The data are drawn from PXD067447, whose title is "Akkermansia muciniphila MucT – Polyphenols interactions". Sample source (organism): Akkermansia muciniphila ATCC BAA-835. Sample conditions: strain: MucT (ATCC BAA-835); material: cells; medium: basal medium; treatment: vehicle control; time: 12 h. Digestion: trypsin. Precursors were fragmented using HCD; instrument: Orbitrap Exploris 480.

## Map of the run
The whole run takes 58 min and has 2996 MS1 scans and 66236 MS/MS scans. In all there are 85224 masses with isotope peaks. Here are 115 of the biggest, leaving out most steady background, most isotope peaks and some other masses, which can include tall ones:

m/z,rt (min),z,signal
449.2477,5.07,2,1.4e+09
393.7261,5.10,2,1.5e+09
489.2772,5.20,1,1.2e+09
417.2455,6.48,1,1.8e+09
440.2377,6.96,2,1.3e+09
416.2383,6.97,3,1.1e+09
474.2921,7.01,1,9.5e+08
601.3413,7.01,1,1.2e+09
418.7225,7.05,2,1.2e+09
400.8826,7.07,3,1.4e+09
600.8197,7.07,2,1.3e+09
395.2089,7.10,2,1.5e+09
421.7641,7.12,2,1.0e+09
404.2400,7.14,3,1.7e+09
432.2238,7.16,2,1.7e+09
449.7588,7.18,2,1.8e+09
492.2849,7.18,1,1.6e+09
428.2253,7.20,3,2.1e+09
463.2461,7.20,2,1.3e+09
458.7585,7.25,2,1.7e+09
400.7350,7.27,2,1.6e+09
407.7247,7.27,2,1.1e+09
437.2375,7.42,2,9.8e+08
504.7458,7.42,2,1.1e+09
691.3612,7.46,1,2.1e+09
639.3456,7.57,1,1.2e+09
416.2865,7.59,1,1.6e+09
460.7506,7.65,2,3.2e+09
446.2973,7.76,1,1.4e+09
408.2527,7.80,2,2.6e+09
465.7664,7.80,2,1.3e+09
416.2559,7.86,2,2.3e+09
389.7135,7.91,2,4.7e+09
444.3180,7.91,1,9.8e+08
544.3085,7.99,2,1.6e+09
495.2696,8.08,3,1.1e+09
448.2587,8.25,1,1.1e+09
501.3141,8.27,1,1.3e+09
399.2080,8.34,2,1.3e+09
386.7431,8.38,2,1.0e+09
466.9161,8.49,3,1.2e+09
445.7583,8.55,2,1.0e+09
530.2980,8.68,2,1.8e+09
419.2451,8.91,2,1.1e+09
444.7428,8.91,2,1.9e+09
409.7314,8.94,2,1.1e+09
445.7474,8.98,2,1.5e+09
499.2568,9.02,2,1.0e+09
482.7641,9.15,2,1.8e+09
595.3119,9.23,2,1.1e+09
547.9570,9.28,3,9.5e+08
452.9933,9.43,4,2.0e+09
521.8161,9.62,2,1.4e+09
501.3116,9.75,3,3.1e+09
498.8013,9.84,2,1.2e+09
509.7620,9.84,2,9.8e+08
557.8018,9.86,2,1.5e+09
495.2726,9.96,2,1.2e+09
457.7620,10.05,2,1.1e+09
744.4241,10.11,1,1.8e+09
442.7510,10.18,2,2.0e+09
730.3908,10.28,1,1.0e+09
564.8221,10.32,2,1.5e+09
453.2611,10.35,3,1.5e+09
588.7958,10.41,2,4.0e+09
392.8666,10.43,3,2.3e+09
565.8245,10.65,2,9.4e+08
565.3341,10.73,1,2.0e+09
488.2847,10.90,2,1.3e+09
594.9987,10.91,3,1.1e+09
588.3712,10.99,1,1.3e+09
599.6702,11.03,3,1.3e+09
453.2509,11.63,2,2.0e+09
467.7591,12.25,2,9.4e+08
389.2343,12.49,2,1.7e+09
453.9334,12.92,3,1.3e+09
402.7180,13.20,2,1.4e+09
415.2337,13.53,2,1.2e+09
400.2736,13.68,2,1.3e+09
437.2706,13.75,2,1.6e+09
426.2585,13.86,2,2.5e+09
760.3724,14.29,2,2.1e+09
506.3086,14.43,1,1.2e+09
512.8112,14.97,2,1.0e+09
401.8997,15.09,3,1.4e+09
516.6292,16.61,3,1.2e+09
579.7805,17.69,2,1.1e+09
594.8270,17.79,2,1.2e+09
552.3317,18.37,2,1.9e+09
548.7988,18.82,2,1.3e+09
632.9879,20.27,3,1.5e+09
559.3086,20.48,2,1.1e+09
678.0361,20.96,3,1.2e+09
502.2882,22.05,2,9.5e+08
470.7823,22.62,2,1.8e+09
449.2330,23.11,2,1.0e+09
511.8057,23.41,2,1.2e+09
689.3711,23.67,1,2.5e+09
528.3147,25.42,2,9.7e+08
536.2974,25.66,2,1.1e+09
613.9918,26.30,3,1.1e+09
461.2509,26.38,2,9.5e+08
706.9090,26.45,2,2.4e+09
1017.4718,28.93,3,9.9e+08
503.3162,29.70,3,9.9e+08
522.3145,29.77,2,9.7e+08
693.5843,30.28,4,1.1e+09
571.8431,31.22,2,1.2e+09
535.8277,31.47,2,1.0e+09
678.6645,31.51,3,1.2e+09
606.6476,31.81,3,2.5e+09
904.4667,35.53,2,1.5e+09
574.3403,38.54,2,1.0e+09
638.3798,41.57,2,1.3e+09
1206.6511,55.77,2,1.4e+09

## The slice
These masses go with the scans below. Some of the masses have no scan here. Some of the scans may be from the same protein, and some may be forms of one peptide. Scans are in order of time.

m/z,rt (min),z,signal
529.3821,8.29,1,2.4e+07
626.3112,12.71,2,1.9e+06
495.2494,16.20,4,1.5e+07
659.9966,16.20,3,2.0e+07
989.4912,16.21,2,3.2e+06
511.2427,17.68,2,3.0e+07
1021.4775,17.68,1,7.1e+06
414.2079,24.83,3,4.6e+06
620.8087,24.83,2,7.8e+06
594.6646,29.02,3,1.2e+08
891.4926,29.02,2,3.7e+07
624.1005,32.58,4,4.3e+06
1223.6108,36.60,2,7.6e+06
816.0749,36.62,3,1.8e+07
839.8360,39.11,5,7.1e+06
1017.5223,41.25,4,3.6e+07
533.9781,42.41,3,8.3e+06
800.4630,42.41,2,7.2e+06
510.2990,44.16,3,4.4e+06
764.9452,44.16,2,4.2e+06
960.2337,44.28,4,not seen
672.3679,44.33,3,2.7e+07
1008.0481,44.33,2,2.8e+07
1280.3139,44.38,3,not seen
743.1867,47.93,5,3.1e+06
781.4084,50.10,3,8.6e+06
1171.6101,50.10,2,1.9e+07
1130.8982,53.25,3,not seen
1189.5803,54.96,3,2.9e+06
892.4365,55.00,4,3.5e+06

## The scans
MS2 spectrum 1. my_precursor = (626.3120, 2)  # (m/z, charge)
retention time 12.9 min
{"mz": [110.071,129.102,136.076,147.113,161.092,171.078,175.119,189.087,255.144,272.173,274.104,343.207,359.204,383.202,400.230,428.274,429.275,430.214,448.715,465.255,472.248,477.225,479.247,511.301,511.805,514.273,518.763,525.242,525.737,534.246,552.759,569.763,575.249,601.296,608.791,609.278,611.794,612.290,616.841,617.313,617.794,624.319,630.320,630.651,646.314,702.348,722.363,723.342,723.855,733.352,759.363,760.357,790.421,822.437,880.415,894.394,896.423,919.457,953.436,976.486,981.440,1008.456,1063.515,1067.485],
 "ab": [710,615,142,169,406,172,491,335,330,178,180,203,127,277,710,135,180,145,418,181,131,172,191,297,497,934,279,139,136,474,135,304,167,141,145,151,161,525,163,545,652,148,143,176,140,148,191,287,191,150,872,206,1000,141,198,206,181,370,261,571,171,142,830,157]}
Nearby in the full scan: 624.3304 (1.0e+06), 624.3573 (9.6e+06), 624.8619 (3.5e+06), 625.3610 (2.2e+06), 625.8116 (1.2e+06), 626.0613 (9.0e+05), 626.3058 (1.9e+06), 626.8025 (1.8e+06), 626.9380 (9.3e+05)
Proposed peptide: LANGHGTEEAPR
ID confidence: secure, 99%
Other contenders: none
Peaks accounted for:
- 110.071: H immonium
- 175.119: y1
- 255.144: y2-NH3
- 272.173: y2
- 343.207: y3
- 448.715: y8(2+)
- 472.248: y4
- 477.225: y9(2+)
- 525.242: y10-H2O(2+)
- 525.737: y10-NH3(2+)
- 534.246: y10(2+)
- 569.763: y11(2+)
- 601.296: y5
- 617.794: precursor-NH3(2+)
- 702.348: y6
- 759.363: y7
- 896.423: y8
- 953.436: y9
- 1067.485: y10

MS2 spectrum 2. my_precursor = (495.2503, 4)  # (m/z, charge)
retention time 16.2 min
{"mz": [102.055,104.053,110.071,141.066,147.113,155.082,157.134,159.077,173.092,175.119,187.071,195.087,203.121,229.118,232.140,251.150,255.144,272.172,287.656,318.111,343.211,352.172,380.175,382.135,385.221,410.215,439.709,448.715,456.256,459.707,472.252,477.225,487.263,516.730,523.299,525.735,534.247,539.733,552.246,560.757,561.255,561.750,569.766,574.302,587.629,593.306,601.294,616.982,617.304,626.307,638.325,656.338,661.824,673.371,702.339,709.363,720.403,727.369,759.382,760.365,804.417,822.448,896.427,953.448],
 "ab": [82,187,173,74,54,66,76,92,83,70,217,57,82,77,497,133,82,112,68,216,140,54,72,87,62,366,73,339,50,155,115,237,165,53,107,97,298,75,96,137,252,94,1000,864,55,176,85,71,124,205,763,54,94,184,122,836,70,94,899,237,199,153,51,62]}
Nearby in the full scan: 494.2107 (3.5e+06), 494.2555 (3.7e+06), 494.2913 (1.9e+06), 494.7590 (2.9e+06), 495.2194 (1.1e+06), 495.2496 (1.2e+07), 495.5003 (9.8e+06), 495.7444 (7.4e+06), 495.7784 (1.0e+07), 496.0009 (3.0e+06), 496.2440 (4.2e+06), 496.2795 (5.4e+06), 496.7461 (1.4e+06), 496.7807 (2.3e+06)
Relative to scan 1, this peptide measures about 726.36 Da heavier. The peaks in common include that scan's y5, y6, y8, y8(2+), y9, y9(2+), y10(2+) and y11(2+).
Proposed peptide: EAARLDALANGHGTEEAPR
ID confidence: secure, 99%
Other contenders: none
Peaks accounted for:
- 102.055: a1
- 110.071: H immonium
- 141.066: internal GT-H2O
- 159.077: internal GT
- 173.092: a2
- 175.119: y1
- 187.071: internal DA
- 195.087: internal GH
- 229.118: internal LD
- 255.144: y2-NH3
- 272.172: y2
- 343.211: y3
- 380.175: y11(3+)
- 385.221: internal RLD
- 410.215: b4-H2O
- 439.709: y8-H2O(2+)
- 448.715: y8(2+)
- 456.256: b9(2+)
- 472.252: y4
- 477.225: y9(2+)
- 523.299: b5-H2O
- 525.735: y10-NH3(2+)
- 534.247: y10(2+)
- 560.757: y11-H2O(2+)
- 561.255: y11-NH3(2+)
- 569.766: y11(2+)
- 593.306: y17(3+)
- 601.294: y5
- 616.982: y18(3+)
- 617.304: y12-H2O(2+)
- 626.307: y12(2+)
- 638.325: b6-H2O
- 656.338: b6
- 661.824: y13(2+)
- 702.339: y6
- 709.363: b7-H2O
- 727.369: b7
- 822.448: b8-H2O
- 896.427: y8
- 953.448: y9

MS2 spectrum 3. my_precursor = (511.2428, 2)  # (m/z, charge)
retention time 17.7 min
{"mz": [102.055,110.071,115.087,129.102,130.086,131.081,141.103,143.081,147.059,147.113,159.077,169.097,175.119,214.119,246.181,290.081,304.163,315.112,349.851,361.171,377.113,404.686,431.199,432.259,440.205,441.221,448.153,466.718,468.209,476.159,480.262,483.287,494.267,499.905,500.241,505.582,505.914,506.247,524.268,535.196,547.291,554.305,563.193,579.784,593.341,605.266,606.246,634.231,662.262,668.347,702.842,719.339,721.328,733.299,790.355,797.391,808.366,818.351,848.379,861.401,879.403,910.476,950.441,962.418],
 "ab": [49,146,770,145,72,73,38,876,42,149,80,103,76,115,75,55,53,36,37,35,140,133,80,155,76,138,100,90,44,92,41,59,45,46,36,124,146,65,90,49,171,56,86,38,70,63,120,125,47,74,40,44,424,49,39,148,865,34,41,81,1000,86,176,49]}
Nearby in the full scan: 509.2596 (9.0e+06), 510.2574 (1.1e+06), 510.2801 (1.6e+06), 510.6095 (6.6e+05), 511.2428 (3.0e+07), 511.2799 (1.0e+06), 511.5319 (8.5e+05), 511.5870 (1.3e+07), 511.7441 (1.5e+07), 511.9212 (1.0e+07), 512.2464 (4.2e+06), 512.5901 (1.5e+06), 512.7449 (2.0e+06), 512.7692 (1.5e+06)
Proposed peptide: AAASC(+71.04)DWVK
ID confidence: probable, 90%
Other contenders: none
Peaks accounted for:
- 115.087: a2
- 129.102: y1-H2O
- 130.086: y1-NH3
- 131.081: internal AS-CO
- 143.081: b2
- 147.113: y1
- 159.077: internal AS
- 214.119: b3
- 246.181: y2
- 290.081: internal C(+71.04)D
- 361.171: y5(2+)
- 377.113: internal SC(+71.04)D
- 404.686: y6(2+)
- 431.199: y7-H2O(2+)
- 432.259: y3
- 440.205: y7(2+)
- 448.153: internal ASC(+71.04)D
- 466.718: y8-H2O(2+)
- 476.159: internal C(+71.04)DW
- 547.291: y4
- 563.193: internal SC(+71.04)DW
- 721.328: y5
- 790.355: y6-H2O
- 808.366: y6
- 861.401: y7-H2O
- 879.403: y7
- 950.441: y8

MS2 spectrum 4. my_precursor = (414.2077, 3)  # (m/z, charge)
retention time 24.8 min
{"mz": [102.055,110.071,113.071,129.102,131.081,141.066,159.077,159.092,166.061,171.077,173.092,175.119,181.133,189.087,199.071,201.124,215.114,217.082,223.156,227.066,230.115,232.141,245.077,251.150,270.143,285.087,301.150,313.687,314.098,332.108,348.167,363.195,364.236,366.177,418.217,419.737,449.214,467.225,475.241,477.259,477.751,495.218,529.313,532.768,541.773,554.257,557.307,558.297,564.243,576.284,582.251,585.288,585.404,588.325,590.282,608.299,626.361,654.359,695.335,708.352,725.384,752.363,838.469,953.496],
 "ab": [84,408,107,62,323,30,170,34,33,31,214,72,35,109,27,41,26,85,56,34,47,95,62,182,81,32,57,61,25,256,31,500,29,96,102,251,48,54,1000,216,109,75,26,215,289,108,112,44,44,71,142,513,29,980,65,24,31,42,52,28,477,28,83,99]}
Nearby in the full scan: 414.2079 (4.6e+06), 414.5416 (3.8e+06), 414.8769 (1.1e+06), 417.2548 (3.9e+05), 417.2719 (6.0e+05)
Proposed peptide: ASEDLHLGWGR
ID confidence: secure, 99%
Other contenders: none
Peaks accounted for:
- 102.055: E immonium
- 110.071: H immonium
- 131.081: a2
- 141.066: b2-H2O
- 159.077: b2
- 159.092: W immonium
- 175.119: y1
- 189.087: internal SE-CO
- 199.071: internal SE-H2O
- 215.114: y2-NH3
- 217.082: internal SE
- 223.156: internal LH-CO
- 227.066: internal ED-H2O
- 232.141: y2
- 245.077: internal ED
- 251.150: internal LH
- 314.098: internal SED-H2O
- 332.108: internal SED
- 363.195: y6(2+)
- 364.236: internal LHL
- 366.177: internal DLH
- 418.217: y3
- 419.737: y7(2+)
- 475.241: y4
- 495.218: internal EDLH
- 532.768: y9-H2O(2+)
- 541.773: y9(2+)
- 576.284: y10-H2O(2+)
- 585.288: y10(2+)
- 588.325: y5
- 708.352: y6-NH3
- 725.384: y6
- 838.469: y7
- 953.496: y8

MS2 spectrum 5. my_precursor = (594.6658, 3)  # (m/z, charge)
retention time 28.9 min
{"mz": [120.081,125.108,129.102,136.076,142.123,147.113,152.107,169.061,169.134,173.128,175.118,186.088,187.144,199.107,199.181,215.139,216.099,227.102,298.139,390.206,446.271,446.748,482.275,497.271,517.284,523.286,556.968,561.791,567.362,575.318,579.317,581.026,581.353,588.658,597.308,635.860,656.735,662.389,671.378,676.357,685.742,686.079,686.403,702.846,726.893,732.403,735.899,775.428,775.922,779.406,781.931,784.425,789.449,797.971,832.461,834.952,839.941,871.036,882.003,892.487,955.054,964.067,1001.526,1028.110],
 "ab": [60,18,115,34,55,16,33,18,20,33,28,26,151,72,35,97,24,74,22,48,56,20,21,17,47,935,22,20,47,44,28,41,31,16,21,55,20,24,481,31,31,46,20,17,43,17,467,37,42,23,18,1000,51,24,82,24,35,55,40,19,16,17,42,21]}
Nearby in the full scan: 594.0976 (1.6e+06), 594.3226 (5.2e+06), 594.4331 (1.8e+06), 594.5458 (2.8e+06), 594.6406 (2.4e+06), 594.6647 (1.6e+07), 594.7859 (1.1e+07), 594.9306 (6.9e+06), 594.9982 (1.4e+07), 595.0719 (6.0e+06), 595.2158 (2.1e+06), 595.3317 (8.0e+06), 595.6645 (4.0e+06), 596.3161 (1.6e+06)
Proposed peptide: LTPEAIRPDITEAISR
ID confidence: secure, 99%
Other contenders: none
Peaks accounted for:
- 175.118: y1
- 187.144: a2
- 199.107: internal TP
- 215.139: b2
- 227.102: internal PE
- 298.139: internal PEA
- 446.271: y4
- 482.275: internal IRPD
- 497.271: b9(2+)
- 523.286: y14(3+)
- 556.968: y15(3+)
- 575.318: y5
- 579.317: y10(2+)
- 588.658: precursor-H2O(3+)
- 635.860: y11(2+)
- 671.378: y12(2+)
- 676.357: y6
- 726.893: y13-H2O(2+)
- 735.899: y13(2+)
- 775.428: y14-H2O(2+)
- 775.922: y14-NH3(2+)
- 784.425: y14(2+)
- 789.449: y7
- 834.952: y15(2+)
- 1001.526: y9

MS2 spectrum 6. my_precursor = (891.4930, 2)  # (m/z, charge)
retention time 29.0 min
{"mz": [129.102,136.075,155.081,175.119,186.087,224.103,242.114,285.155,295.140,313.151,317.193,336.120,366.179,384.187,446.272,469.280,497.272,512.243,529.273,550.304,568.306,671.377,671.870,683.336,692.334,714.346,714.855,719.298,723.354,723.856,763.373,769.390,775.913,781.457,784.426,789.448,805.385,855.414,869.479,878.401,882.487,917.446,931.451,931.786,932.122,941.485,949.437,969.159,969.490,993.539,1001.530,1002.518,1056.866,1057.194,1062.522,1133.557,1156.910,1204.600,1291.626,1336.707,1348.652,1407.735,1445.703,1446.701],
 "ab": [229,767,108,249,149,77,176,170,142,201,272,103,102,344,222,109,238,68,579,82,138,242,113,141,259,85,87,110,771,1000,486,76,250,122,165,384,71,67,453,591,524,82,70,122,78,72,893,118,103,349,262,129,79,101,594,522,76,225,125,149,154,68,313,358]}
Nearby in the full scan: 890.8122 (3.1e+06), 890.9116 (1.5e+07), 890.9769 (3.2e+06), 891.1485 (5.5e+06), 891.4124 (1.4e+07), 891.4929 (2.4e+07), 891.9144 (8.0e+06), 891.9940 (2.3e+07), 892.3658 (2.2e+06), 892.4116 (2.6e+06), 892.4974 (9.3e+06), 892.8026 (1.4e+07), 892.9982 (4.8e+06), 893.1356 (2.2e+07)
Same neutral mass as scan 5, in a different charge state and at about the same time. Shared peaks include scan 5's b9(2+), y1, y4, y7, y9, y12(2+) and y14(2+).
Proposed peptide: LTPEAIRPDITEAISR
ID confidence: probable, 90%
Other contenders: none
Peaks accounted for:
- 175.119: y1
- 446.272: y4
- 497.272: b9(2+)
- 671.377: y12(2+)
- 775.913: y14-NH3(2+)
- 781.457: b7
- 784.426: y14(2+)
- 789.448: y7
- 882.487: precursor-H2O(2+)
- 993.539: b9
- 1001.530: y9
- 1336.707: b12
- 1407.735: b13

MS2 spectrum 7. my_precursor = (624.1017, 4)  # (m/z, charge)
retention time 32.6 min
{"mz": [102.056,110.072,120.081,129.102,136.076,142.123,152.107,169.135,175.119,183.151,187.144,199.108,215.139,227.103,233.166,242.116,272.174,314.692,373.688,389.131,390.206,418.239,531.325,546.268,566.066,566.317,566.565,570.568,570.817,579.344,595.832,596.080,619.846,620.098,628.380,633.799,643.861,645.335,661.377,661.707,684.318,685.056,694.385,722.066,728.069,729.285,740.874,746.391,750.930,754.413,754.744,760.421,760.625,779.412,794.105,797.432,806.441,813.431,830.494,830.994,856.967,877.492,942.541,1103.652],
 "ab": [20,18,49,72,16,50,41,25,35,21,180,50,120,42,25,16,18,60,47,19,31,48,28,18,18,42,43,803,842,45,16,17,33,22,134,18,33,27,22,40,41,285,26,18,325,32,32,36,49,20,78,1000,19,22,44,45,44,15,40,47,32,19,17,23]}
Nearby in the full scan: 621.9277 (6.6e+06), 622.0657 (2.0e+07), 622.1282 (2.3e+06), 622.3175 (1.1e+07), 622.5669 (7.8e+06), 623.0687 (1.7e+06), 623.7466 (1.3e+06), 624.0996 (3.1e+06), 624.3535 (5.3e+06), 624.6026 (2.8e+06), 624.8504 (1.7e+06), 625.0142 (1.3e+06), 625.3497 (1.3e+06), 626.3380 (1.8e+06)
Compared with scan 5, this peptide measures about 711.40 Da heavier. Shared peaks include scan 5's b2 and y1. Shifted by that mass, divided by the ion's charge: scan 5's y14(3+) to 760.421 (y20(3+) here), y15(3+) to 794.105 (y21(3+) here).
Proposed peptide: LTPEAIRPDITEAISRAKENIR
ID confidence: secure, 99%
Other contenders: none
Peaks accounted for:
- 102.056: E immonium
- 175.119: y1
- 187.144: a2
- 199.108: internal TP
- 215.139: b2
- 227.103: internal PE
- 570.568: y20(4+)
- 570.817: y20(4+) 13C
- 579.344: y10(2+)
- 595.832: y21(4+)
- 596.080: y21(4+) 13C
- 619.846: precursor-NH3(4+)
- 620.098: precursor-NH3(4+) 13C
- 643.861: y11(2+)
- 661.377: y17(3+)
- 661.707: y17(3+) 13C
- 685.056: y18(3+)
- 694.385: y12(2+)
- 728.069: y19(3+)
- 750.930: y13(2+)
- 760.421: y20(3+)
- 794.105: y21(3+)
- 856.967: y15(2+)

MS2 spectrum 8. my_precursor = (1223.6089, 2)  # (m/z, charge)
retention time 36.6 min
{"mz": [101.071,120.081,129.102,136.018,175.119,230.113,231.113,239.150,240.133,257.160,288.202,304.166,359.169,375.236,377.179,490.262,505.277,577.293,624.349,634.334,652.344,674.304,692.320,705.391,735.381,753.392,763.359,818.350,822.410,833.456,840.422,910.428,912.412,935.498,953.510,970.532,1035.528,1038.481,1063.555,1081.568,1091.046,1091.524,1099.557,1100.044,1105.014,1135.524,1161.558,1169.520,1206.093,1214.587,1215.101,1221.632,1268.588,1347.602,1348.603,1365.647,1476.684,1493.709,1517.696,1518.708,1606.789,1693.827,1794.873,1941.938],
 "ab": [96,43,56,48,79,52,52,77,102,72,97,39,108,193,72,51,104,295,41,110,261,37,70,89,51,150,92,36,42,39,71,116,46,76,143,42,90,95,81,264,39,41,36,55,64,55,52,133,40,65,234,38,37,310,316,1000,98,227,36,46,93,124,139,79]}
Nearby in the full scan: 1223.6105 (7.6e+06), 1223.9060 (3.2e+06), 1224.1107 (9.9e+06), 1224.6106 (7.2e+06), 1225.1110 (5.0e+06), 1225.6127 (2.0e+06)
Proposed peptide: FTQKFTSLQPVMQFADSDSLR
ID confidence: secure, 99%
Other contenders: none
Peaks accounted for:
- 101.071: Q immonium
- 120.081: F immonium
- 175.119: y1
- 230.113: internal TQ
- 231.113: b2-H2O
- 257.160: internal QK
- 288.202: y2
- 359.169: b3-H2O
- 375.236: y3
- 377.179: b3
- 490.262: y4
- 505.277: b4
- 577.293: y5
- 624.349: a5
- 634.334: b5-H2O
- 652.344: b5
- 674.304: y6-H2O
- 692.320: y6
- 735.381: b6-H2O
- 753.392: b6
- 763.359: y7
- 822.410: b7-H2O
- 840.422: b7
- 910.428: y8
- 935.498: b8-H2O
- 953.510: b8
- 1035.528: y18(2+)
- 1038.481: y9
- 1063.555: b9-H2O
- 1081.568: b9
- 1091.046: y19-NH3(2+)
- 1099.557: y19(2+)
- 1169.520: y10
- 1215.101: precursor-NH3(2+)
- 1268.588: y11
- 1365.647: y12
- 1476.684: y13-NH3
- 1493.709: y13
- 1606.789: y14
- 1693.827: y15
- 1794.873: y16
- 1941.938: y17
Probably mixed in: FGVASSDKSHVDDYGSIGVTQGIPDGEAMAWSDLR, 3+, precursor 1223.24. Ions: b3 304.166, y10 1135.524, y12 1347.602, y14 1517.696

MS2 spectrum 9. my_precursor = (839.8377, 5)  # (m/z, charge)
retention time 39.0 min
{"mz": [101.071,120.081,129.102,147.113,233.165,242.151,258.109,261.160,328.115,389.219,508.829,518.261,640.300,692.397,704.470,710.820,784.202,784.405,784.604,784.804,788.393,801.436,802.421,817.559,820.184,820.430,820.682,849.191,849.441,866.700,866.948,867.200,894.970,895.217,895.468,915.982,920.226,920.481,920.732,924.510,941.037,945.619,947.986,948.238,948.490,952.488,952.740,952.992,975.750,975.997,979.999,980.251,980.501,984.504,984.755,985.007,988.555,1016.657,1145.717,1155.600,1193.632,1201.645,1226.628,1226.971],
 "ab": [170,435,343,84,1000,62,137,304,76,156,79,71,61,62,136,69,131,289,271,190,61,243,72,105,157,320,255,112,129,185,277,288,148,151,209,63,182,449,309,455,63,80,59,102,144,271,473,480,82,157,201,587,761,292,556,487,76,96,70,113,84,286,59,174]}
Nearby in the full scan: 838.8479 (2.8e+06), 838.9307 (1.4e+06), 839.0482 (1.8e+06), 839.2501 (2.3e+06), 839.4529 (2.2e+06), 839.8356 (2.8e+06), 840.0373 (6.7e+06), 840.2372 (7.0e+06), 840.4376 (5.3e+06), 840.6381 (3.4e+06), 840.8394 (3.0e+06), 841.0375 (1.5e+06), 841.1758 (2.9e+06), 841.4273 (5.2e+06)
Proposed peptide: FIQETLADFRESGADLPDDVKPEYAEIEAQLSLKTKK
ID confidence: probable, 90%
Other contenders: none
Peaks accounted for:
- 101.071: Q immonium
- 120.081: F immonium
- 129.102: y1-H2O
- 147.113: y1
- 233.165: a2
- 261.160: b2
- 328.115: internal PDD
- 389.219: b3
- 508.829: y9(2+)
- 518.261: b4
- 692.397: y18(3+)
- 704.470: y6
- 801.436: y21(3+)
- 817.559: y7
- 924.510: y16(2+)
- 945.619: y8
- 988.555: y17(2+)
- 1016.657: y9
- 1201.645: y21(2+)
- 1226.628: y33(3+)
- 1226.971: y33(3+) 13C

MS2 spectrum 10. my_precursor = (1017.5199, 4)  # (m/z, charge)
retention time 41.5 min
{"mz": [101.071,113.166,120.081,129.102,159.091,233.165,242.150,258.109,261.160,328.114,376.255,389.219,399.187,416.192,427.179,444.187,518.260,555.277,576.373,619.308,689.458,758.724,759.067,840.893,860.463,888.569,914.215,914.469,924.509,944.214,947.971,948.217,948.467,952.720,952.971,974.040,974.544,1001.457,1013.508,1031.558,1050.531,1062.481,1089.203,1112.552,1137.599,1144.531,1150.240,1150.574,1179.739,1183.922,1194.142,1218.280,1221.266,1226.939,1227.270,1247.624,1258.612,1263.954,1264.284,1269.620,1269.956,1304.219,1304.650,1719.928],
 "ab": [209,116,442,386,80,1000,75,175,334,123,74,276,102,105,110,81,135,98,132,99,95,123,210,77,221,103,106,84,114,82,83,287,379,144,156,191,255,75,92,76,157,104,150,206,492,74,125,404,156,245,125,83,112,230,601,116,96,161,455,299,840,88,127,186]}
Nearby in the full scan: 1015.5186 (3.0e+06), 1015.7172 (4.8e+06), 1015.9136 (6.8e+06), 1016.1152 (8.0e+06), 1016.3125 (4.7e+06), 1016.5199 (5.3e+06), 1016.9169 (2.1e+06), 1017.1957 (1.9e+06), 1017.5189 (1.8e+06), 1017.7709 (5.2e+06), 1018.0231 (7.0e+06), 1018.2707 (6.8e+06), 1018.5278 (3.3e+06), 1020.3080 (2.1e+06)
Compared with scan 9, the neutral mass is about 128.10 Da lighter. Shared peaks include that scan's b2, b3 and b4. Shifted by that mass, divided by the ion's charge: that scan's y6 to 576.373 (y5 here), y7 to 689.458 (y6 here), y16(2+) to 860.463 (y15(2+) here), y17(2+) to 924.509 (y16(2+) here), y21(2+) to 1137.599 (y20(2+) here).
Proposed peptide: FIQETLADFRESGADLPDDVKPEYAEIEAQLSLKTK
ID confidence: probable, 90%
Other contenders: none
Peaks accounted for:
- 101.071: Q immonium
- 120.081: F immonium
- 129.102: y1-H2O
- 233.165: a2
- 242.150: internal IQ
- 258.109: internal QE
- 261.160: b2
- 328.114: internal PDD
- 376.255: y3
- 389.219: b3
- 427.179: internal PDDV
- 518.260: b4
- 555.277: internal PDDVK
- 576.373: y5
- 619.308: b5
- 689.458: y6
- 758.724: y20(3+)
- 840.893: b15(2+)
- 860.463: y15(2+)
- 924.509: y16(2+)
- 974.040: y17(2+)
- 974.544: y17(2+) 13C
- 1031.558: y18(2+)
- 1050.531: y28(3+)
- 1112.552: y30(3+)
- 1137.599: y20(2+)
- 1150.240: y31(3+)
- 1150.574: y31(3+) 13C
- 1183.922: y32(3+)
- 1194.142: y21(2+)
- 1226.939: y33(3+)
- 1227.270: y33(3+) 13C
- 1269.620: y34(3+)
- 1269.956: y34(3+) 13C
- 1719.928: y15

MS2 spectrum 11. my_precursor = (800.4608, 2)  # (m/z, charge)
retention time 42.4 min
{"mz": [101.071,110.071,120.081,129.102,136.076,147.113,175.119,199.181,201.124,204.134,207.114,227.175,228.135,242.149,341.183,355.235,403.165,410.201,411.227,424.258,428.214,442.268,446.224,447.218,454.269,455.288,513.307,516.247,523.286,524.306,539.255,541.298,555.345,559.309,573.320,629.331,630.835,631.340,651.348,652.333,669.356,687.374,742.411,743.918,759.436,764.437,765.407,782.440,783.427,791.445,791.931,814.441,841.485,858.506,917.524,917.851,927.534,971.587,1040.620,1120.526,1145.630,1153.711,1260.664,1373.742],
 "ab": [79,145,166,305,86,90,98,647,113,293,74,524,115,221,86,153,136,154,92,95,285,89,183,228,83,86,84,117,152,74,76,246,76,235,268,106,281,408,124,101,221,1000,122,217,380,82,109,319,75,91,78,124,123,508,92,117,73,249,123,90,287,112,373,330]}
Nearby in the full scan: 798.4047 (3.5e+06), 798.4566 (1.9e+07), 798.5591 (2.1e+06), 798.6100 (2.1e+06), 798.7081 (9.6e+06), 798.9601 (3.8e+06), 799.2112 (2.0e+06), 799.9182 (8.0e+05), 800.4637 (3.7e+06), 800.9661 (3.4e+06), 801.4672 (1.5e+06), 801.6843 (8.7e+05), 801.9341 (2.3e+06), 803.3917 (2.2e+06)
Proposed peptide: LILDC(+71.04)IVKAINEGK
ID confidence: probable, 90%
Other contenders: none
Peaks accounted for:
- 129.102: y1-H2O
- 147.113: y1
- 199.181: a2
- 204.134: y2
- 227.175: b2
- 228.135: internal IN
- 403.165: internal LDC(+71.04)
- 428.214: internal AINE
- 447.218: y4
- 455.288: b4
- 516.247: internal ILDC(+71.04)
- 573.320: y10(2+)
- 629.331: b5
- 630.835: y11(2+)
- 631.340: y6
- 687.374: y12(2+)
- 742.411: b6
- 743.918: y13(2+)
- 759.436: y7
- 791.445: precursor-H2O(2+)
- 841.485: b7
- 858.506: y8
- 971.587: y9
- 1040.620: b9
- 1145.630: y10
- 1153.711: b10
- 1260.664: y11
- 1373.742: y12

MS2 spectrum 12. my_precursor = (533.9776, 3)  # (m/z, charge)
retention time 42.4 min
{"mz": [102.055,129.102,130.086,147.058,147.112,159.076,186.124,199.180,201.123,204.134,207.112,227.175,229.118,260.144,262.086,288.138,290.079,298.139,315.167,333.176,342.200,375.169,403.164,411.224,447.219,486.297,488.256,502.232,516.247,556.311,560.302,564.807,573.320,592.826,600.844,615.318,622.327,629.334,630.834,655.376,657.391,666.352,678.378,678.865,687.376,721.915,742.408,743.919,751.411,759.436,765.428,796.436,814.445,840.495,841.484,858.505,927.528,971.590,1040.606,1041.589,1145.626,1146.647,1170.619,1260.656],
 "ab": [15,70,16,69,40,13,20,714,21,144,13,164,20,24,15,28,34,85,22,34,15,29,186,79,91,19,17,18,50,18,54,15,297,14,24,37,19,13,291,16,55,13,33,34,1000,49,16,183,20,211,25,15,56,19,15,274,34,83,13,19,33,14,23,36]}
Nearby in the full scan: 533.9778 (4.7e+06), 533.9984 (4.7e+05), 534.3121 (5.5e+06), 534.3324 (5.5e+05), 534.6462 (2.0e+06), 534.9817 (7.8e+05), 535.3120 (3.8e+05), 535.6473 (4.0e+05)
The same neutral mass as scan 11, at another charge and at about the same time. Shared peaks include scan 11's y8, y9, y10, y10(2+), y11, y11(2+), y12(2+) and y13(2+).
Proposed peptide: LILDC(+71.04)IVKAINEGK
ID confidence: probable, 90%
Other contenders: none
Peaks accounted for:
- 102.055: E immonium
- 129.102: y1-H2O
- 130.086: y1-NH3
- 147.112: y1
- 186.124: y2-H2O
- 199.180: a2
- 201.123: internal LD-CO
- 204.134: y2
- 227.175: b2
- 229.118: internal LD
- 260.144: internal C(+71.04)I-CO
- 262.086: internal DC(+71.04)-CO
- 288.138: internal C(+71.04)I
- 290.079: internal DC(+71.04)
- 315.167: y3-H2O
- 333.176: y3
- 342.200: internal ILD
- 403.164: internal LDC(+71.04)
- 447.219: y4
- 486.297: y9(2+)
- 502.232: internal DC(+71.04)IV
- 516.247: internal ILDC(+71.04)
- 560.302: y5
- 564.807: y10-NH3(2+)
- 573.320: y10(2+)
- 622.327: y11-NH3(2+)
- 629.334: b5
- 630.834: y11(2+)
- 678.865: y12-NH3(2+)
- 687.376: y12(2+)
- 742.408: b6
- 743.919: y13(2+)
- 759.436: y7
- 840.495: y8-H2O
- 841.484: b7
- 858.505: y8
- 971.590: y9
- 1040.606: b9
- 1145.626: y10
- 1260.656: y11

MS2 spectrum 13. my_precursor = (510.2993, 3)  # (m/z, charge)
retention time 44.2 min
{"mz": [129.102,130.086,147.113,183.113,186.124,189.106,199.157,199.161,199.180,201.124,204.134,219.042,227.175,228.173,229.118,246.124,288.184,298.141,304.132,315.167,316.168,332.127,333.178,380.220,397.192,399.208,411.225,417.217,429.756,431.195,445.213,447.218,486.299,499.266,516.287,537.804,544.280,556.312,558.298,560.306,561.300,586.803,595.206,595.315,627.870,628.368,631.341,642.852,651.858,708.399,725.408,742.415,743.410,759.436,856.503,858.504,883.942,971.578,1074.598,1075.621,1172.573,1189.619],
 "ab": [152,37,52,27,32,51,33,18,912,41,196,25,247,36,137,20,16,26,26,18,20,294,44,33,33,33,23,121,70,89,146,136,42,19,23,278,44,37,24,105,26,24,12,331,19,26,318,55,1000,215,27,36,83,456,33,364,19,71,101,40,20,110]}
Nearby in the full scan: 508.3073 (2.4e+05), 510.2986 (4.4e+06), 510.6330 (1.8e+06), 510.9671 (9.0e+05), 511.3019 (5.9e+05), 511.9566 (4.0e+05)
Relative to scan 11, the neutral mass is about 71.03 Da lighter. Recurring here: that scan's b2, y1, y2, y4, y6, y7, y8 and y9. Shifted by that mass, divided by the ion's charge: scan 11's b5 to 558.298, y10 to 1074.598, y10(2+) to 537.804, y11 to 1189.619, y11(2+) to 595.315.
Proposed peptide: LILDCIVKAINEGK
ID confidence: secure, 99%
Other contenders: none
Peaks accounted for:
- 129.102: y1-H2O
- 130.086: y1-NH3
- 147.113: y1
- 186.124: y2-H2O
- 199.180: a2
- 201.124: internal LD-CO
- 204.134: y2
- 219.042: internal DC
- 227.175: b2
- 228.173: internal VK
- 229.118: internal LD
- 315.167: y3-H2O
- 316.168: internal CIV
- 332.127: internal LDC
- 333.178: y3
- 380.220: y7(2+)
- 429.756: y8(2+)
- 431.195: internal DCIV
- 445.213: internal ILDC
- 447.218: y4
- 486.299: y9(2+)
- 537.804: y10(2+)
- 558.298: b5
- 560.306: y5
- 586.803: y11-NH3(2+)
- 595.315: y11(2+)
- 631.341: y6
- 642.852: y12-H2O(2+)
- 651.858: y12(2+)
- 708.399: y13(2+)
- 742.415: y7-NH3
- 759.436: y7
- 858.504: y8
- 971.578: y9
- 1074.598: y10
- 1189.619: y11

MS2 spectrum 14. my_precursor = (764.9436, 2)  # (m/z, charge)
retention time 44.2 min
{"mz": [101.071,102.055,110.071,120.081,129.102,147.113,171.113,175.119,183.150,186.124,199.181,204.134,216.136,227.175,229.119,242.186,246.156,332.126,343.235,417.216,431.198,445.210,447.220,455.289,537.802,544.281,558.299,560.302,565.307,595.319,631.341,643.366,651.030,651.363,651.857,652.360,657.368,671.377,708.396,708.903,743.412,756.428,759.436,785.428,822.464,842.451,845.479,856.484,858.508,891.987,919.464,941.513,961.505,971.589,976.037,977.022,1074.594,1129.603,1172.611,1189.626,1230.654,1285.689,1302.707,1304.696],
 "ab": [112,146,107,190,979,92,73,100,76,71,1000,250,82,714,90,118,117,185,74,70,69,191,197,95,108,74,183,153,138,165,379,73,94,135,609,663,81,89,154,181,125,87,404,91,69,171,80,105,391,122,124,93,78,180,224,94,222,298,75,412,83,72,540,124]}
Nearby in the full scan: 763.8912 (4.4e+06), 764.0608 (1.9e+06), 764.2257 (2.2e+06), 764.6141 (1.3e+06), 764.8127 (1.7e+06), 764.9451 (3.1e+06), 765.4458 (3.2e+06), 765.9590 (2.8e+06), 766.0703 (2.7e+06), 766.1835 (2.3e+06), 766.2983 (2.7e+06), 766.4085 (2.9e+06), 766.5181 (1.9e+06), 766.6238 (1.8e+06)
The same neutral mass as scan 13, at another charge and at about the same time. Recurring here: scan 13's y8, y9, y10, y10(2+), y11, y11(2+), y12(2+) and y13(2+).
Proposed peptide: LILDCIVKAINEGK
ID confidence: secure, 99%
Other contenders: none
Peaks accounted for:
- 102.055: E immonium
- 129.102: y1-H2O
- 147.113: y1
- 186.124: y2-H2O
- 199.181: a2
- 204.134: y2
- 227.175: b2
- 229.119: internal LD
- 332.126: internal LDC
- 431.198: internal DCIV
- 445.210: internal ILDC
- 447.220: y4
- 455.289: b4
- 537.802: y10(2+)
- 558.299: b5
- 560.302: y5
- 595.319: y11(2+)
- 631.341: y6
- 651.857: y12(2+)
- 652.360: y12(2+) 13C
- 671.377: b6
- 708.396: y13(2+)
- 708.903: y13(2+) 13C
- 756.428: precursor-NH3(2+)
- 759.436: y7
- 858.508: y8
- 971.589: y9
- 1074.594: y10
- 1189.626: y11
- 1285.689: y12-NH3
- 1302.707: y12

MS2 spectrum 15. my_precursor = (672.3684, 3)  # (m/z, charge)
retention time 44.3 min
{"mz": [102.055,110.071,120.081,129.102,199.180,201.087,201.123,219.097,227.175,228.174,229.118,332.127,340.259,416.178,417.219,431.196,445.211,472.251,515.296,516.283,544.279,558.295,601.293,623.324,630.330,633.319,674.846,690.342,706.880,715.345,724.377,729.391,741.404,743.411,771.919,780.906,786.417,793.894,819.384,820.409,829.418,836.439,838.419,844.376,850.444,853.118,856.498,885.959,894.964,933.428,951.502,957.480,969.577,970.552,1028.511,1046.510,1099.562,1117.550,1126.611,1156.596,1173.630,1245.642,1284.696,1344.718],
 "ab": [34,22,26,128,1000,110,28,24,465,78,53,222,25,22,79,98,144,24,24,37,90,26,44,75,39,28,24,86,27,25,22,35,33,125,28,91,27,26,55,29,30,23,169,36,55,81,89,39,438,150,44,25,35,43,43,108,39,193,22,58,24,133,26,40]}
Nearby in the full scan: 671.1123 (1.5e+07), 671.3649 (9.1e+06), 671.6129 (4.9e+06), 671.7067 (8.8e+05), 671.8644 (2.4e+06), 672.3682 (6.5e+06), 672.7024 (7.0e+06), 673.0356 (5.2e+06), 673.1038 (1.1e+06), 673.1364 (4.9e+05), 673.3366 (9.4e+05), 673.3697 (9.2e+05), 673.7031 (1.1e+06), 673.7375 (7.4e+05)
Relative to scan 13, this peptide measures about 486.21 Da heavier. Recurring here: that scan's b2 and b5. Moved by the same mass: scan 13's y1 to 633.319 (y7 here), y2 to 690.342 (y8 here), y3 to 819.384 (y9 here), y4 to 933.428 (y10 here), y5 to 1046.510 (y11 here).
Proposed peptide: LILDCIVKAINEGKGASAEA
ID confidence: secure, 99%
Other contenders: none
Peaks accounted for:
- 102.055: E immonium
- 199.180: a2
- 201.087: y2-H2O
- 201.123: internal LD-CO
- 219.097: y2
- 227.175: b2
- 229.118: internal LD
- 332.127: internal LDC
- 340.259: b3
- 431.196: internal DCIV
- 445.211: internal ILDC
- 558.295: b5
- 623.324: y13(2+)
- 633.319: y7
- 690.342: y8
- 780.906: y16(2+)
- 819.384: y9
- 829.418: y17-H2O(2+)
- 838.419: y17(2+)
- 885.959: y18-H2O(2+)
- 894.964: y18(2+)
- 933.428: y10
- 951.502: y19(2+)
- 969.577: b9
- 1046.510: y11
- 1117.550: y12
- 1245.642: y13
- 1344.718: y14

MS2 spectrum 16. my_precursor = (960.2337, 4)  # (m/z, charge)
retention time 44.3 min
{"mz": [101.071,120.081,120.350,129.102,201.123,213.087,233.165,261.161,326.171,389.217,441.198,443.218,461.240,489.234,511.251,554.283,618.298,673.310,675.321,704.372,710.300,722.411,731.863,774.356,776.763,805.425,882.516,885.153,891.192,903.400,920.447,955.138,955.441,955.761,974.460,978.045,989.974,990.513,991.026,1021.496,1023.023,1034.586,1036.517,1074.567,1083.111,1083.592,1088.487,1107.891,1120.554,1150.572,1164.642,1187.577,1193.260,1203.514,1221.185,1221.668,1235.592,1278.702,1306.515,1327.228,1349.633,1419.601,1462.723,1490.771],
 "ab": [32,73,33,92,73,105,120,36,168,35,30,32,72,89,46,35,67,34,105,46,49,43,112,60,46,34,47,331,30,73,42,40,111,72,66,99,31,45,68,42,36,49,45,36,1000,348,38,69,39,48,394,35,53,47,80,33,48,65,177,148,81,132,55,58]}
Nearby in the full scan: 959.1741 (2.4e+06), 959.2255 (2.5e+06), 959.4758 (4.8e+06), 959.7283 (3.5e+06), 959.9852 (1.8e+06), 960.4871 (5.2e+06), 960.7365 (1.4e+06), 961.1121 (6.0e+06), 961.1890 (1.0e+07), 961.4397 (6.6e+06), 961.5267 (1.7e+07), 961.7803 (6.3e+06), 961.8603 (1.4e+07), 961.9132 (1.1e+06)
Relative to scan 10, the neutral mass is about 229.14 Da lighter. The peaks in common include that scan's b2 and b3. Shifted by that mass, divided by the ion's charge: that scan's y15 to 1490.771 (y13 here), y20(2+) to 1023.023 (y18(2+) here), y33(3+) to 1150.572 (y31(3+) here), y34(3+) to 1193.260 (y32(3+) here).
Proposed peptide: FIQETLADFRESGADLPDDVKPEYAEIEAQLSLK
ID confidence: uncertain, 60%
Other contenders: none of these (uncertain, 40%)
Peaks accounted for:
- 101.071: Q immonium
- 120.081: F immonium
- 129.102: y1-H2O
- 233.165: a2
- 261.161: b2
- 389.217: b3
- 1023.023: y18(2+)
- 1083.592: y10-H2O
- 1150.572: y31(3+)
- 1193.260: y32(3+)
- 1490.771: y13
Probably mixed in: TARDFLTDTVDNIICDNAETTEHMR, 3+, precursor 961.11. Ions: y3 443.218, y5 673.310, b6 704.372, y6 774.356, b7 805.425, y7 903.400, b8 920.447, b9 1021.496, b11 1235.592, y11 1306.515, b12 1349.633, y12 1419.601, b13 1462.723

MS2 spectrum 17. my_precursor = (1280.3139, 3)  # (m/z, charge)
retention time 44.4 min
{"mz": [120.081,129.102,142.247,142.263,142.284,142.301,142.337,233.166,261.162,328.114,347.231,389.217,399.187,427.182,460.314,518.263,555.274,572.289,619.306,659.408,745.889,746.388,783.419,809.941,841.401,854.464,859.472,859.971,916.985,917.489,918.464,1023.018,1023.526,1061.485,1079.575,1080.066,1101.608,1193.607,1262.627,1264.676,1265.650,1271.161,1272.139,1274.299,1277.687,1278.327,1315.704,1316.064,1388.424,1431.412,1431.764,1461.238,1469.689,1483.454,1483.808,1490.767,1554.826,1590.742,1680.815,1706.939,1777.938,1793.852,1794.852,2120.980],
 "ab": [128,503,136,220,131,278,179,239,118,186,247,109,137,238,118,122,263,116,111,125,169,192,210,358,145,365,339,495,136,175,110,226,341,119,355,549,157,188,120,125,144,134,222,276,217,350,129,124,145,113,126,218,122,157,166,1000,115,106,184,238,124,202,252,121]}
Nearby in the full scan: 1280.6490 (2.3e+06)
Proposed peptide: unknown

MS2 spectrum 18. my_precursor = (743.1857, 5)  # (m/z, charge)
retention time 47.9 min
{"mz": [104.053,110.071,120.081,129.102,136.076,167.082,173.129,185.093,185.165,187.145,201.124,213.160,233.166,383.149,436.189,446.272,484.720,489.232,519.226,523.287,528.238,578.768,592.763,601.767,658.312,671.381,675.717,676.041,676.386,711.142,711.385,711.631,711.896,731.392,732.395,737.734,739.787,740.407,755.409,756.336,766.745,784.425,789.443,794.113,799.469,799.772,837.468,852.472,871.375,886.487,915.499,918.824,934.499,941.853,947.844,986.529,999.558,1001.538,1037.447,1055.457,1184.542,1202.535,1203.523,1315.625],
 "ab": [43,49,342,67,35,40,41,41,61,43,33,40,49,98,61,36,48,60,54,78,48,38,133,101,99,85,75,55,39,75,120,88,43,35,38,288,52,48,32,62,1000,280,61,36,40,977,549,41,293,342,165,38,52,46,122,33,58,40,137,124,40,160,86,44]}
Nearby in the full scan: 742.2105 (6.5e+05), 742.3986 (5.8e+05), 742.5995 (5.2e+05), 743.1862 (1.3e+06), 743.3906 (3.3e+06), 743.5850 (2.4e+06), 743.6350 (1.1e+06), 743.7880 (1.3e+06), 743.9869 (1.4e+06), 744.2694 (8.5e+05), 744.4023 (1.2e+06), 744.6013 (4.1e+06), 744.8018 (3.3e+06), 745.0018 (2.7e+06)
Against scan 5, this peptide measures about 1929.92 Da heavier. The peaks in common include that scan's y4, y7, y9, y12(2+), y14(2+) and y14(3+).
Proposed peptide: MNHPYLDPSFLVSWSRLTPEAIRPDITEAISR
ID confidence: probable, 90%
Other contenders: none
Peaks accounted for:
- 104.053: M immonium
- 110.071: H immonium
- 120.081: F immonium
- 136.076: Y immonium
- 167.082: internal PS-H2O
- 173.129: internal IS-CO
- 185.093: internal PS
- 185.165: internal LV-CO
- 201.124: internal IS
- 213.160: internal LV
- 383.149: b3
- 436.189: b7(2+)
- 446.272: y4
- 484.720: b8(2+)
- 489.232: internal PYLD
- 519.226: b9-H2O(2+)
- 523.287: y14(3+)
- 528.238: b9(2+)
- 592.763: b10-H2O(2+)
- 601.767: b10(2+)
- 658.312: b11(2+)
- 671.381: y12(2+)
- 675.717: y18(3+)
- 737.734: y19(3+)
- 739.787: precursor-NH3(5+)
- 756.336: b6
- 766.745: y20(3+)
- 784.425: y14(2+)
- 789.443: y7
- 799.772: y21(3+)
- 837.468: y22(3+)
- 871.375: b7
- 886.487: y23(3+)
- 915.499: y24(3+)
- 947.844: y25(3+)
- 1001.538: y9
- 1037.447: b9-H2O
- 1055.457: b9
- 1184.542: b10-H2O
- 1202.535: b10
- 1315.625: b11

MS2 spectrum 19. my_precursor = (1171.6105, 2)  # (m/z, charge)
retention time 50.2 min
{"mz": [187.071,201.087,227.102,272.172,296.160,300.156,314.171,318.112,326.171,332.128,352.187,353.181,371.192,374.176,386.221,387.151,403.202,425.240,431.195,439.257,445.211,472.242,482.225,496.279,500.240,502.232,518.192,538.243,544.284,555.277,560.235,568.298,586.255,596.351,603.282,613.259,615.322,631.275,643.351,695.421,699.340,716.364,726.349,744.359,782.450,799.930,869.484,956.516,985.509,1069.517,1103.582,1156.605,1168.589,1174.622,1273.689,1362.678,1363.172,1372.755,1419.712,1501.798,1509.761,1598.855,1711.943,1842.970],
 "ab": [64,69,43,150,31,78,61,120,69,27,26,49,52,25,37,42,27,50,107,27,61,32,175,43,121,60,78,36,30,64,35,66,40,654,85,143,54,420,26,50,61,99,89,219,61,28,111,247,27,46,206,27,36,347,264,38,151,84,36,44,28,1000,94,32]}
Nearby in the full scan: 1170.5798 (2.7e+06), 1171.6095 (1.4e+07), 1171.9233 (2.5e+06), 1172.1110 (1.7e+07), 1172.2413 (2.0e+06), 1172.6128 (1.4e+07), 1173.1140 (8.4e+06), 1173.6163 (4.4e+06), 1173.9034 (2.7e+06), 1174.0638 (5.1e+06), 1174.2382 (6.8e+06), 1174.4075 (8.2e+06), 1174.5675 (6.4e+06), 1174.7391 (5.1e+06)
Proposed peptide: EAIGEMLPEVVAFSSSVPLNPR
ID confidence: secure, 99%
Other contenders: none
Peaks accounted for:
- 187.071: internal GE
- 201.087: b2
- 227.102: internal PE
- 272.172: y2
- 296.160: b3-H2O
- 300.156: internal IGE
- 314.171: b3
- 318.112: internal GEM
- 326.171: internal PEV
- 353.181: b4-H2O
- 371.192: b4
- 374.176: internal EML
- 425.240: internal PEVV
- 431.195: internal IGEM
- 439.257: internal LPEV
- 472.242: a5
- 482.225: b5-H2O
- 496.279: internal PEVVA
- 500.240: b5
- 596.351: y5
- 603.282: a6
- 613.259: b6-H2O
- 631.275: b6
- 695.421: y6
- 716.364: a7
- 726.349: b7-H2O
- 744.359: b7
- 782.450: y7
- 799.930: y15(2+)
- 869.484: y8
- 956.516: y9
- 1069.517: b10
- 1103.582: y10
- 1156.605: y11-H2O
- 1168.589: b11
- 1174.622: y11
- 1273.689: y12
- 1372.755: y13
- 1501.798: y14
- 1598.855: y15
- 1711.943: y16
- 1842.970: y17

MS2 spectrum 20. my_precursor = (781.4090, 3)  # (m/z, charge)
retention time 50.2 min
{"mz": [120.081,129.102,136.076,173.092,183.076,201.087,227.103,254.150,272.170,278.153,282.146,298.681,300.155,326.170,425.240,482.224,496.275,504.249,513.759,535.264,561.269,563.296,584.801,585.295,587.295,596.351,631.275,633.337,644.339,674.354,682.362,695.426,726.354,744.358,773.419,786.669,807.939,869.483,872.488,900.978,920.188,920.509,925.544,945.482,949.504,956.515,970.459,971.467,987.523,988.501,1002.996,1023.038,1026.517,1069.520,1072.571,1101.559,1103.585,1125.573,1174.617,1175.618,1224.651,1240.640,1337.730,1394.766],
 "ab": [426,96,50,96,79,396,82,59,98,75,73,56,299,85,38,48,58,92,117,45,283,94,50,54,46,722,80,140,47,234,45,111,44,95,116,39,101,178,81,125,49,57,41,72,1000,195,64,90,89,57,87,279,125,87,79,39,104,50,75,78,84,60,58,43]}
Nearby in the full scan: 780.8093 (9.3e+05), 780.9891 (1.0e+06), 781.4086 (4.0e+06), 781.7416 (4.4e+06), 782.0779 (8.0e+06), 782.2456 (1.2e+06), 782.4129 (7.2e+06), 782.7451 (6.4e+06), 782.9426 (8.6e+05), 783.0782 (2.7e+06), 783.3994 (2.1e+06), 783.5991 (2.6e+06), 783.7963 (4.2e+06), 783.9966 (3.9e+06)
The same neutral mass as scan 19, at another charge and at about the same time. The peaks in common include scan 19's b10, y2, y5, y6, y8, y9, y10 and y11.
Proposed peptide: EAIGEMLPEVVAFSSSVPLNPR
ID confidence: secure, 99%
Other contenders: none
Peaks accounted for:
- 120.081: F immonium
- 173.092: a2
- 183.076: b2-H2O
- 201.087: b2
- 272.170: y2
- 282.146: internal IGE-H2O
- 298.681: y5(2+)
- 300.155: internal IGE
- 326.170: internal PEV
- 425.240: internal PEVV
- 482.224: b5-H2O
- 496.275: internal PEVVA
- 596.351: y5
- 631.275: b6
- 695.426: y6
- 726.354: b7-H2O
- 744.358: b7
- 869.483: y8
- 956.515: y9
- 970.459: b9
- 1069.520: b10
- 1103.585: y10
- 1174.617: y11
- 1175.618: y11 13C

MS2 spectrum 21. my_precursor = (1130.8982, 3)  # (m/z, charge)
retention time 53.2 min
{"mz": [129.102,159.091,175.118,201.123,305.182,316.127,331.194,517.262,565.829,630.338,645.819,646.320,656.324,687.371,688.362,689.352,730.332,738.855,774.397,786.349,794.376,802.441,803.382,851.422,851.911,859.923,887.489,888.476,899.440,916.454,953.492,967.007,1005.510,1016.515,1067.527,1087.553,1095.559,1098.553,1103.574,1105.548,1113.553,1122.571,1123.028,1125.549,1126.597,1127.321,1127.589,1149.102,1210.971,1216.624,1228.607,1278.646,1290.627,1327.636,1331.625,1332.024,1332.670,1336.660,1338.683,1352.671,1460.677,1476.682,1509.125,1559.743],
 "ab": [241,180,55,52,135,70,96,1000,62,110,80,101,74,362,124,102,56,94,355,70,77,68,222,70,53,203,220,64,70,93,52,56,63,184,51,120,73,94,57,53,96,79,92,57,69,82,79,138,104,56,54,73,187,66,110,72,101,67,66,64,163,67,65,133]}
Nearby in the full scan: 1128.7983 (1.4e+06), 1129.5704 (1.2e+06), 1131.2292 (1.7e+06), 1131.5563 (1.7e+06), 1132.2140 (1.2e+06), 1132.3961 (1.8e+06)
Proposed peptide: KFAENVLDSTNAWELIVEDEAELSGLPDSAK
ID confidence: secure, 99%
Other contenders: none
Peaks accounted for:
- 129.102: y1-H2O
- 159.091: W immonium
- 201.123: y2-NH3
- 305.182: y3
- 316.127: internal WE
- 517.262: y5
- 630.338: y6
- 645.819: b12(2+)
- 646.320: b12(2+) 13C
- 687.371: y7
- 689.352: b6
- 730.332: b13-NH3(2+)
- 738.855: b13(2+)
- 774.397: y8
- 794.376: b14-H2O(2+)
- 802.441: b7
- 803.382: b14(2+)
- 851.422: b15-NH3(2+)
- 859.923: b15(2+)
- 887.489: y9
- 916.454: b16(2+)
- 1016.515: y10
- 1087.553: y11
- 1105.548: b10
- 1216.624: y12
- 1228.607: y23-H2O(2+)
- 1290.627: b12
- 1331.625: y13
- 1352.671: b24(2+)
- 1460.677: y14
- 1476.682: b13
- 1559.743: y15

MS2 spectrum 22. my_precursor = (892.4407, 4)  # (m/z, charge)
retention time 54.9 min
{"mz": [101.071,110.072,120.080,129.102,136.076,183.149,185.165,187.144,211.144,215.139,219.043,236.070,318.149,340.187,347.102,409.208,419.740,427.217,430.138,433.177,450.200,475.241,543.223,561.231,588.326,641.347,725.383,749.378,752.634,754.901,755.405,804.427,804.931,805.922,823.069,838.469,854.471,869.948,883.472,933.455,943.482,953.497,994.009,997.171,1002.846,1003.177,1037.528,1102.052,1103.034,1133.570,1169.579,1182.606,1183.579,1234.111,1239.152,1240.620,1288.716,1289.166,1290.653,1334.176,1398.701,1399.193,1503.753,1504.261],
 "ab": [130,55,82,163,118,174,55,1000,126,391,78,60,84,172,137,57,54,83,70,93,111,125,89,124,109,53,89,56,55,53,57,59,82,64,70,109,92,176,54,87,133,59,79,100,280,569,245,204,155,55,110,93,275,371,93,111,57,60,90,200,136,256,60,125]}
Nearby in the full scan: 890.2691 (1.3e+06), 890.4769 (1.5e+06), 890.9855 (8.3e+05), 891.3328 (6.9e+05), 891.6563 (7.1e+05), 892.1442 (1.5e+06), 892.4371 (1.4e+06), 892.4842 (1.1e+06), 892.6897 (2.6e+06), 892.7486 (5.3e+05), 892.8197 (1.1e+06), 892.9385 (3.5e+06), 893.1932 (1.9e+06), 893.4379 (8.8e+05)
Compared with scan 4, the neutral mass is about 2326.13 Da heavier. Recurring here: scan 4's y4, y5, y6, y7, y7(2+) and y8.
Proposed peptide: TICDQPLESLTYESTFGALEKASEDLHLGWGR
ID confidence: probable, 90%
Other contenders: none
Peaks accounted for:
- 101.071: Q immonium
- 110.072: H immonium
- 120.080: F immonium
- 136.076: Y immonium
- 183.149: internal PL-CO
- 187.144: a2
- 211.144: internal PL
- 215.139: b2
- 219.043: internal CD
- 318.149: b3
- 340.187: internal PLE
- 347.102: internal CDQ
- 419.740: y7(2+)
- 433.177: b4
- 475.241: y4
- 543.223: b5-H2O
- 561.231: b5
- 588.326: y5
- 725.383: y6
- 749.378: y13(2+)
- 805.922: y14(2+)
- 823.069: y22(3+)
- 838.469: y7
- 869.948: y16(2+)
- 943.482: y17(2+)
- 953.497: y8
- 994.009: y18(2+)
- 1002.846: y27(3+)
- 1003.177: y27(3+) 13C
- 1037.528: y19(2+)
- 1102.052: y20(2+)
- 1169.579: y10
- 1183.579: y21(2+)
- 1234.111: y22(2+)
- 1240.620: y11
- 1290.653: y23(2+)
- 1334.176: y24(2+)
- 1398.701: y25(2+)
- 1399.193: y25(2+) 13C
- 1503.753: y27(2+)
- 1504.261: y27(2+) 13C

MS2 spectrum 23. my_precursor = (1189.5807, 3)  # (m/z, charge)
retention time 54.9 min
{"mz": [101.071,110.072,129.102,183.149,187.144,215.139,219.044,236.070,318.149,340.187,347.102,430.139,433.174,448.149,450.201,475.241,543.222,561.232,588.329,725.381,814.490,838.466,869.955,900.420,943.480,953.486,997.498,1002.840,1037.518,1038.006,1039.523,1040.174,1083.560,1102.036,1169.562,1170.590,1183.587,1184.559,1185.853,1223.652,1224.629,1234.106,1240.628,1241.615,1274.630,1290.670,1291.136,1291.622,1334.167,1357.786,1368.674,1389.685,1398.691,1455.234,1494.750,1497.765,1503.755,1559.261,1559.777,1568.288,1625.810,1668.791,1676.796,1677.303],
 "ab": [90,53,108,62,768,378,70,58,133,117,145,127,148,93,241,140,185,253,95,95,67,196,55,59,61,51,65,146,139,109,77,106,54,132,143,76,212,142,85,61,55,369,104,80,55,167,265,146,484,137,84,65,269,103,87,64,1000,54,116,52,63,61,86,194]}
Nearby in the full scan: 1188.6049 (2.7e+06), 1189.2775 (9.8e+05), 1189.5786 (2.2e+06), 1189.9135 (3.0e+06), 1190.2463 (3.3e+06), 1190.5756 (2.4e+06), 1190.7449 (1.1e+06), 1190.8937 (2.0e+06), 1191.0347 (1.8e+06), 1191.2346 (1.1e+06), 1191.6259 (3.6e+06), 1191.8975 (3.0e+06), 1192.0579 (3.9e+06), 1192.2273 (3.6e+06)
The same neutral mass as scan 22, in a different charge state and at about the same time. Shared peaks include that scan's y17(2+), y19(2+), y20(2+), y21(2+), y22(2+), y24(2+), y25(2+) and y27(2+).
Proposed peptide: TICDQPLESLTYESTFGALEKASEDLHLGWGR
ID confidence: secure, 99%
Other contenders: none
Peaks accounted for:
- 101.071: Q immonium
- 110.072: H immonium
- 187.144: a2
- 215.139: b2
- 219.044: internal CD
- 318.149: b3
- 340.187: internal PLE
- 347.102: internal CDQ
- 433.174: b4
- 475.241: y4
- 543.222: b5-H2O
- 561.232: b5
- 588.329: y5
- 725.381: y6
- 838.466: y7
- 869.955: y16(2+)
- 900.420: b8
- 943.480: y17(2+)
- 953.486: y8
- 1037.518: y19(2+)
- 1102.036: y20(2+)
- 1169.562: y10
- 1183.587: y21(2+)
- 1184.559: b11-NH3
- 1234.106: y22(2+)
- 1240.628: y11
- 1334.167: y24(2+)
- 1389.685: y25-H2O(2+)
- 1398.691: y25(2+)
- 1455.234: y26(2+)
- 1494.750: y27-H2O(2+)
- 1497.765: y13
- 1503.755: y27(2+)
- 1559.261: y28-NH3(2+)
- 1676.796: y30(2+)
- 1677.303: y30(2+) 13C

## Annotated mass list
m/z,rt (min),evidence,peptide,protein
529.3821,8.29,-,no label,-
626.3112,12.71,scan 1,LANGHGTEEAPR,oligopeptidase A (B2UPU6)
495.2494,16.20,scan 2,EAARLDALANGHGTEEAPR,oligopeptidase A (B2UPU6)
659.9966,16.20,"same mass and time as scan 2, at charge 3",EAARLDALANGHGTEEAPR,oligopeptidase A (B2UPU6)
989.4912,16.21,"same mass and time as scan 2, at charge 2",EAARLDALANGHGTEEAPR,oligopeptidase A (B2UPU6)
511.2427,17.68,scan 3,AAASC(+71.04)DWVK,oligopeptidase A (B2UPU6)
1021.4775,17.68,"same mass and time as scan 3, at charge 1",AAASC(+71.04)DWVK,oligopeptidase A (B2UPU6)
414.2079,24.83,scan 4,ASEDLHLGWGR,oligopeptidase A (B2UPU6)
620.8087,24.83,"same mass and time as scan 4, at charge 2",ASEDLHLGWGR,oligopeptidase A (B2UPU6)
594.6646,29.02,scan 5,LTPEAIRPDITEAISR,oligopeptidase A (B2UPU6)
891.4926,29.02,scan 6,LTPEAIRPDITEAISR,oligopeptidase A (B2UPU6)
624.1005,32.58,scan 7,LTPEAIRPDITEAISRAKENIR,oligopeptidase A (B2UPU6)
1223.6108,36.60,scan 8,FTQKFTSLQPVMQFADSDSLR,oligopeptidase A (B2UPU6)
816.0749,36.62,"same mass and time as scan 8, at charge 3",FTQKFTSLQPVMQFADSDSLR,oligopeptidase A (B2UPU6)
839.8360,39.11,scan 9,FIQETLADFRESGADLPDDVKPEYAEIEAQLSLKTKK,oligopeptidase A (B2UPU6)
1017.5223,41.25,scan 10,FIQETLADFRESGADLPDDVKPEYAEIEAQLSLKTK,oligopeptidase A (B2UPU6)
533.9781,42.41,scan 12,LILDC(+71.04)IVKAINEGK,rpsB
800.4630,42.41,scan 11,LILDC(+71.04)IVKAINEGK,rpsB
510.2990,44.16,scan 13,LILDCIVKAINEGK,rpsB
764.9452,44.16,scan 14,LILDCIVKAINEGK,rpsB
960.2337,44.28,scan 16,FIQETLADFRESGADLPDDVKPEYAEIEAQLSLK (uncertain),"oligopeptidase A (B2UPU6), if the peptide is right"
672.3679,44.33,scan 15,LILDCIVKAINEGKGASAEA,rpsB
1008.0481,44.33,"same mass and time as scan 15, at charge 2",LILDCIVKAINEGKGASAEA,rpsB
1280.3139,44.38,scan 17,no label,-
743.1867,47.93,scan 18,MNHPYLDPSFLVSWSRLTPEAIRPDITEAISR,oligopeptidase A (B2UPU6)
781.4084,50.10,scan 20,EAIGEMLPEVVAFSSSVPLNPR,oligopeptidase A (B2UPU6)
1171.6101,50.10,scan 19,EAIGEMLPEVVAFSSSVPLNPR,oligopeptidase A (B2UPU6)
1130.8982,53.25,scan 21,KFAENVLDSTNAWELIVEDEAELSGLPDSAK,oligopeptidase A (B2UPU6)
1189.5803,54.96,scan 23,TICDQPLESLTYESTFGALEKASEDLHLGWGR,oligopeptidase A (B2UPU6)
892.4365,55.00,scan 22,TICDQPLESLTYESTFGALEKASEDLHLGWGR,oligopeptidase A (B2UPU6)

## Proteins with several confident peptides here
- Scans 1, 2, 3, 4, 5, 6, 7, 8, 9, 10, 18, 19, 20, 21, 22 and 23: 13 peptides of oligopeptidase A (Amuc_2167, B2UPU6). These scans cover residues 1-70, 85-106, 113-121, 130-215 and 218-238 of its 700 residues. Scan 16 may belong here too.
- Scans 11, 12, 13, 14 and 15: 2 peptides of Small ribosomal subunit protein uS2 (rpsB, B2UPX6). These scans cover residues 212-231 of its 231 residues.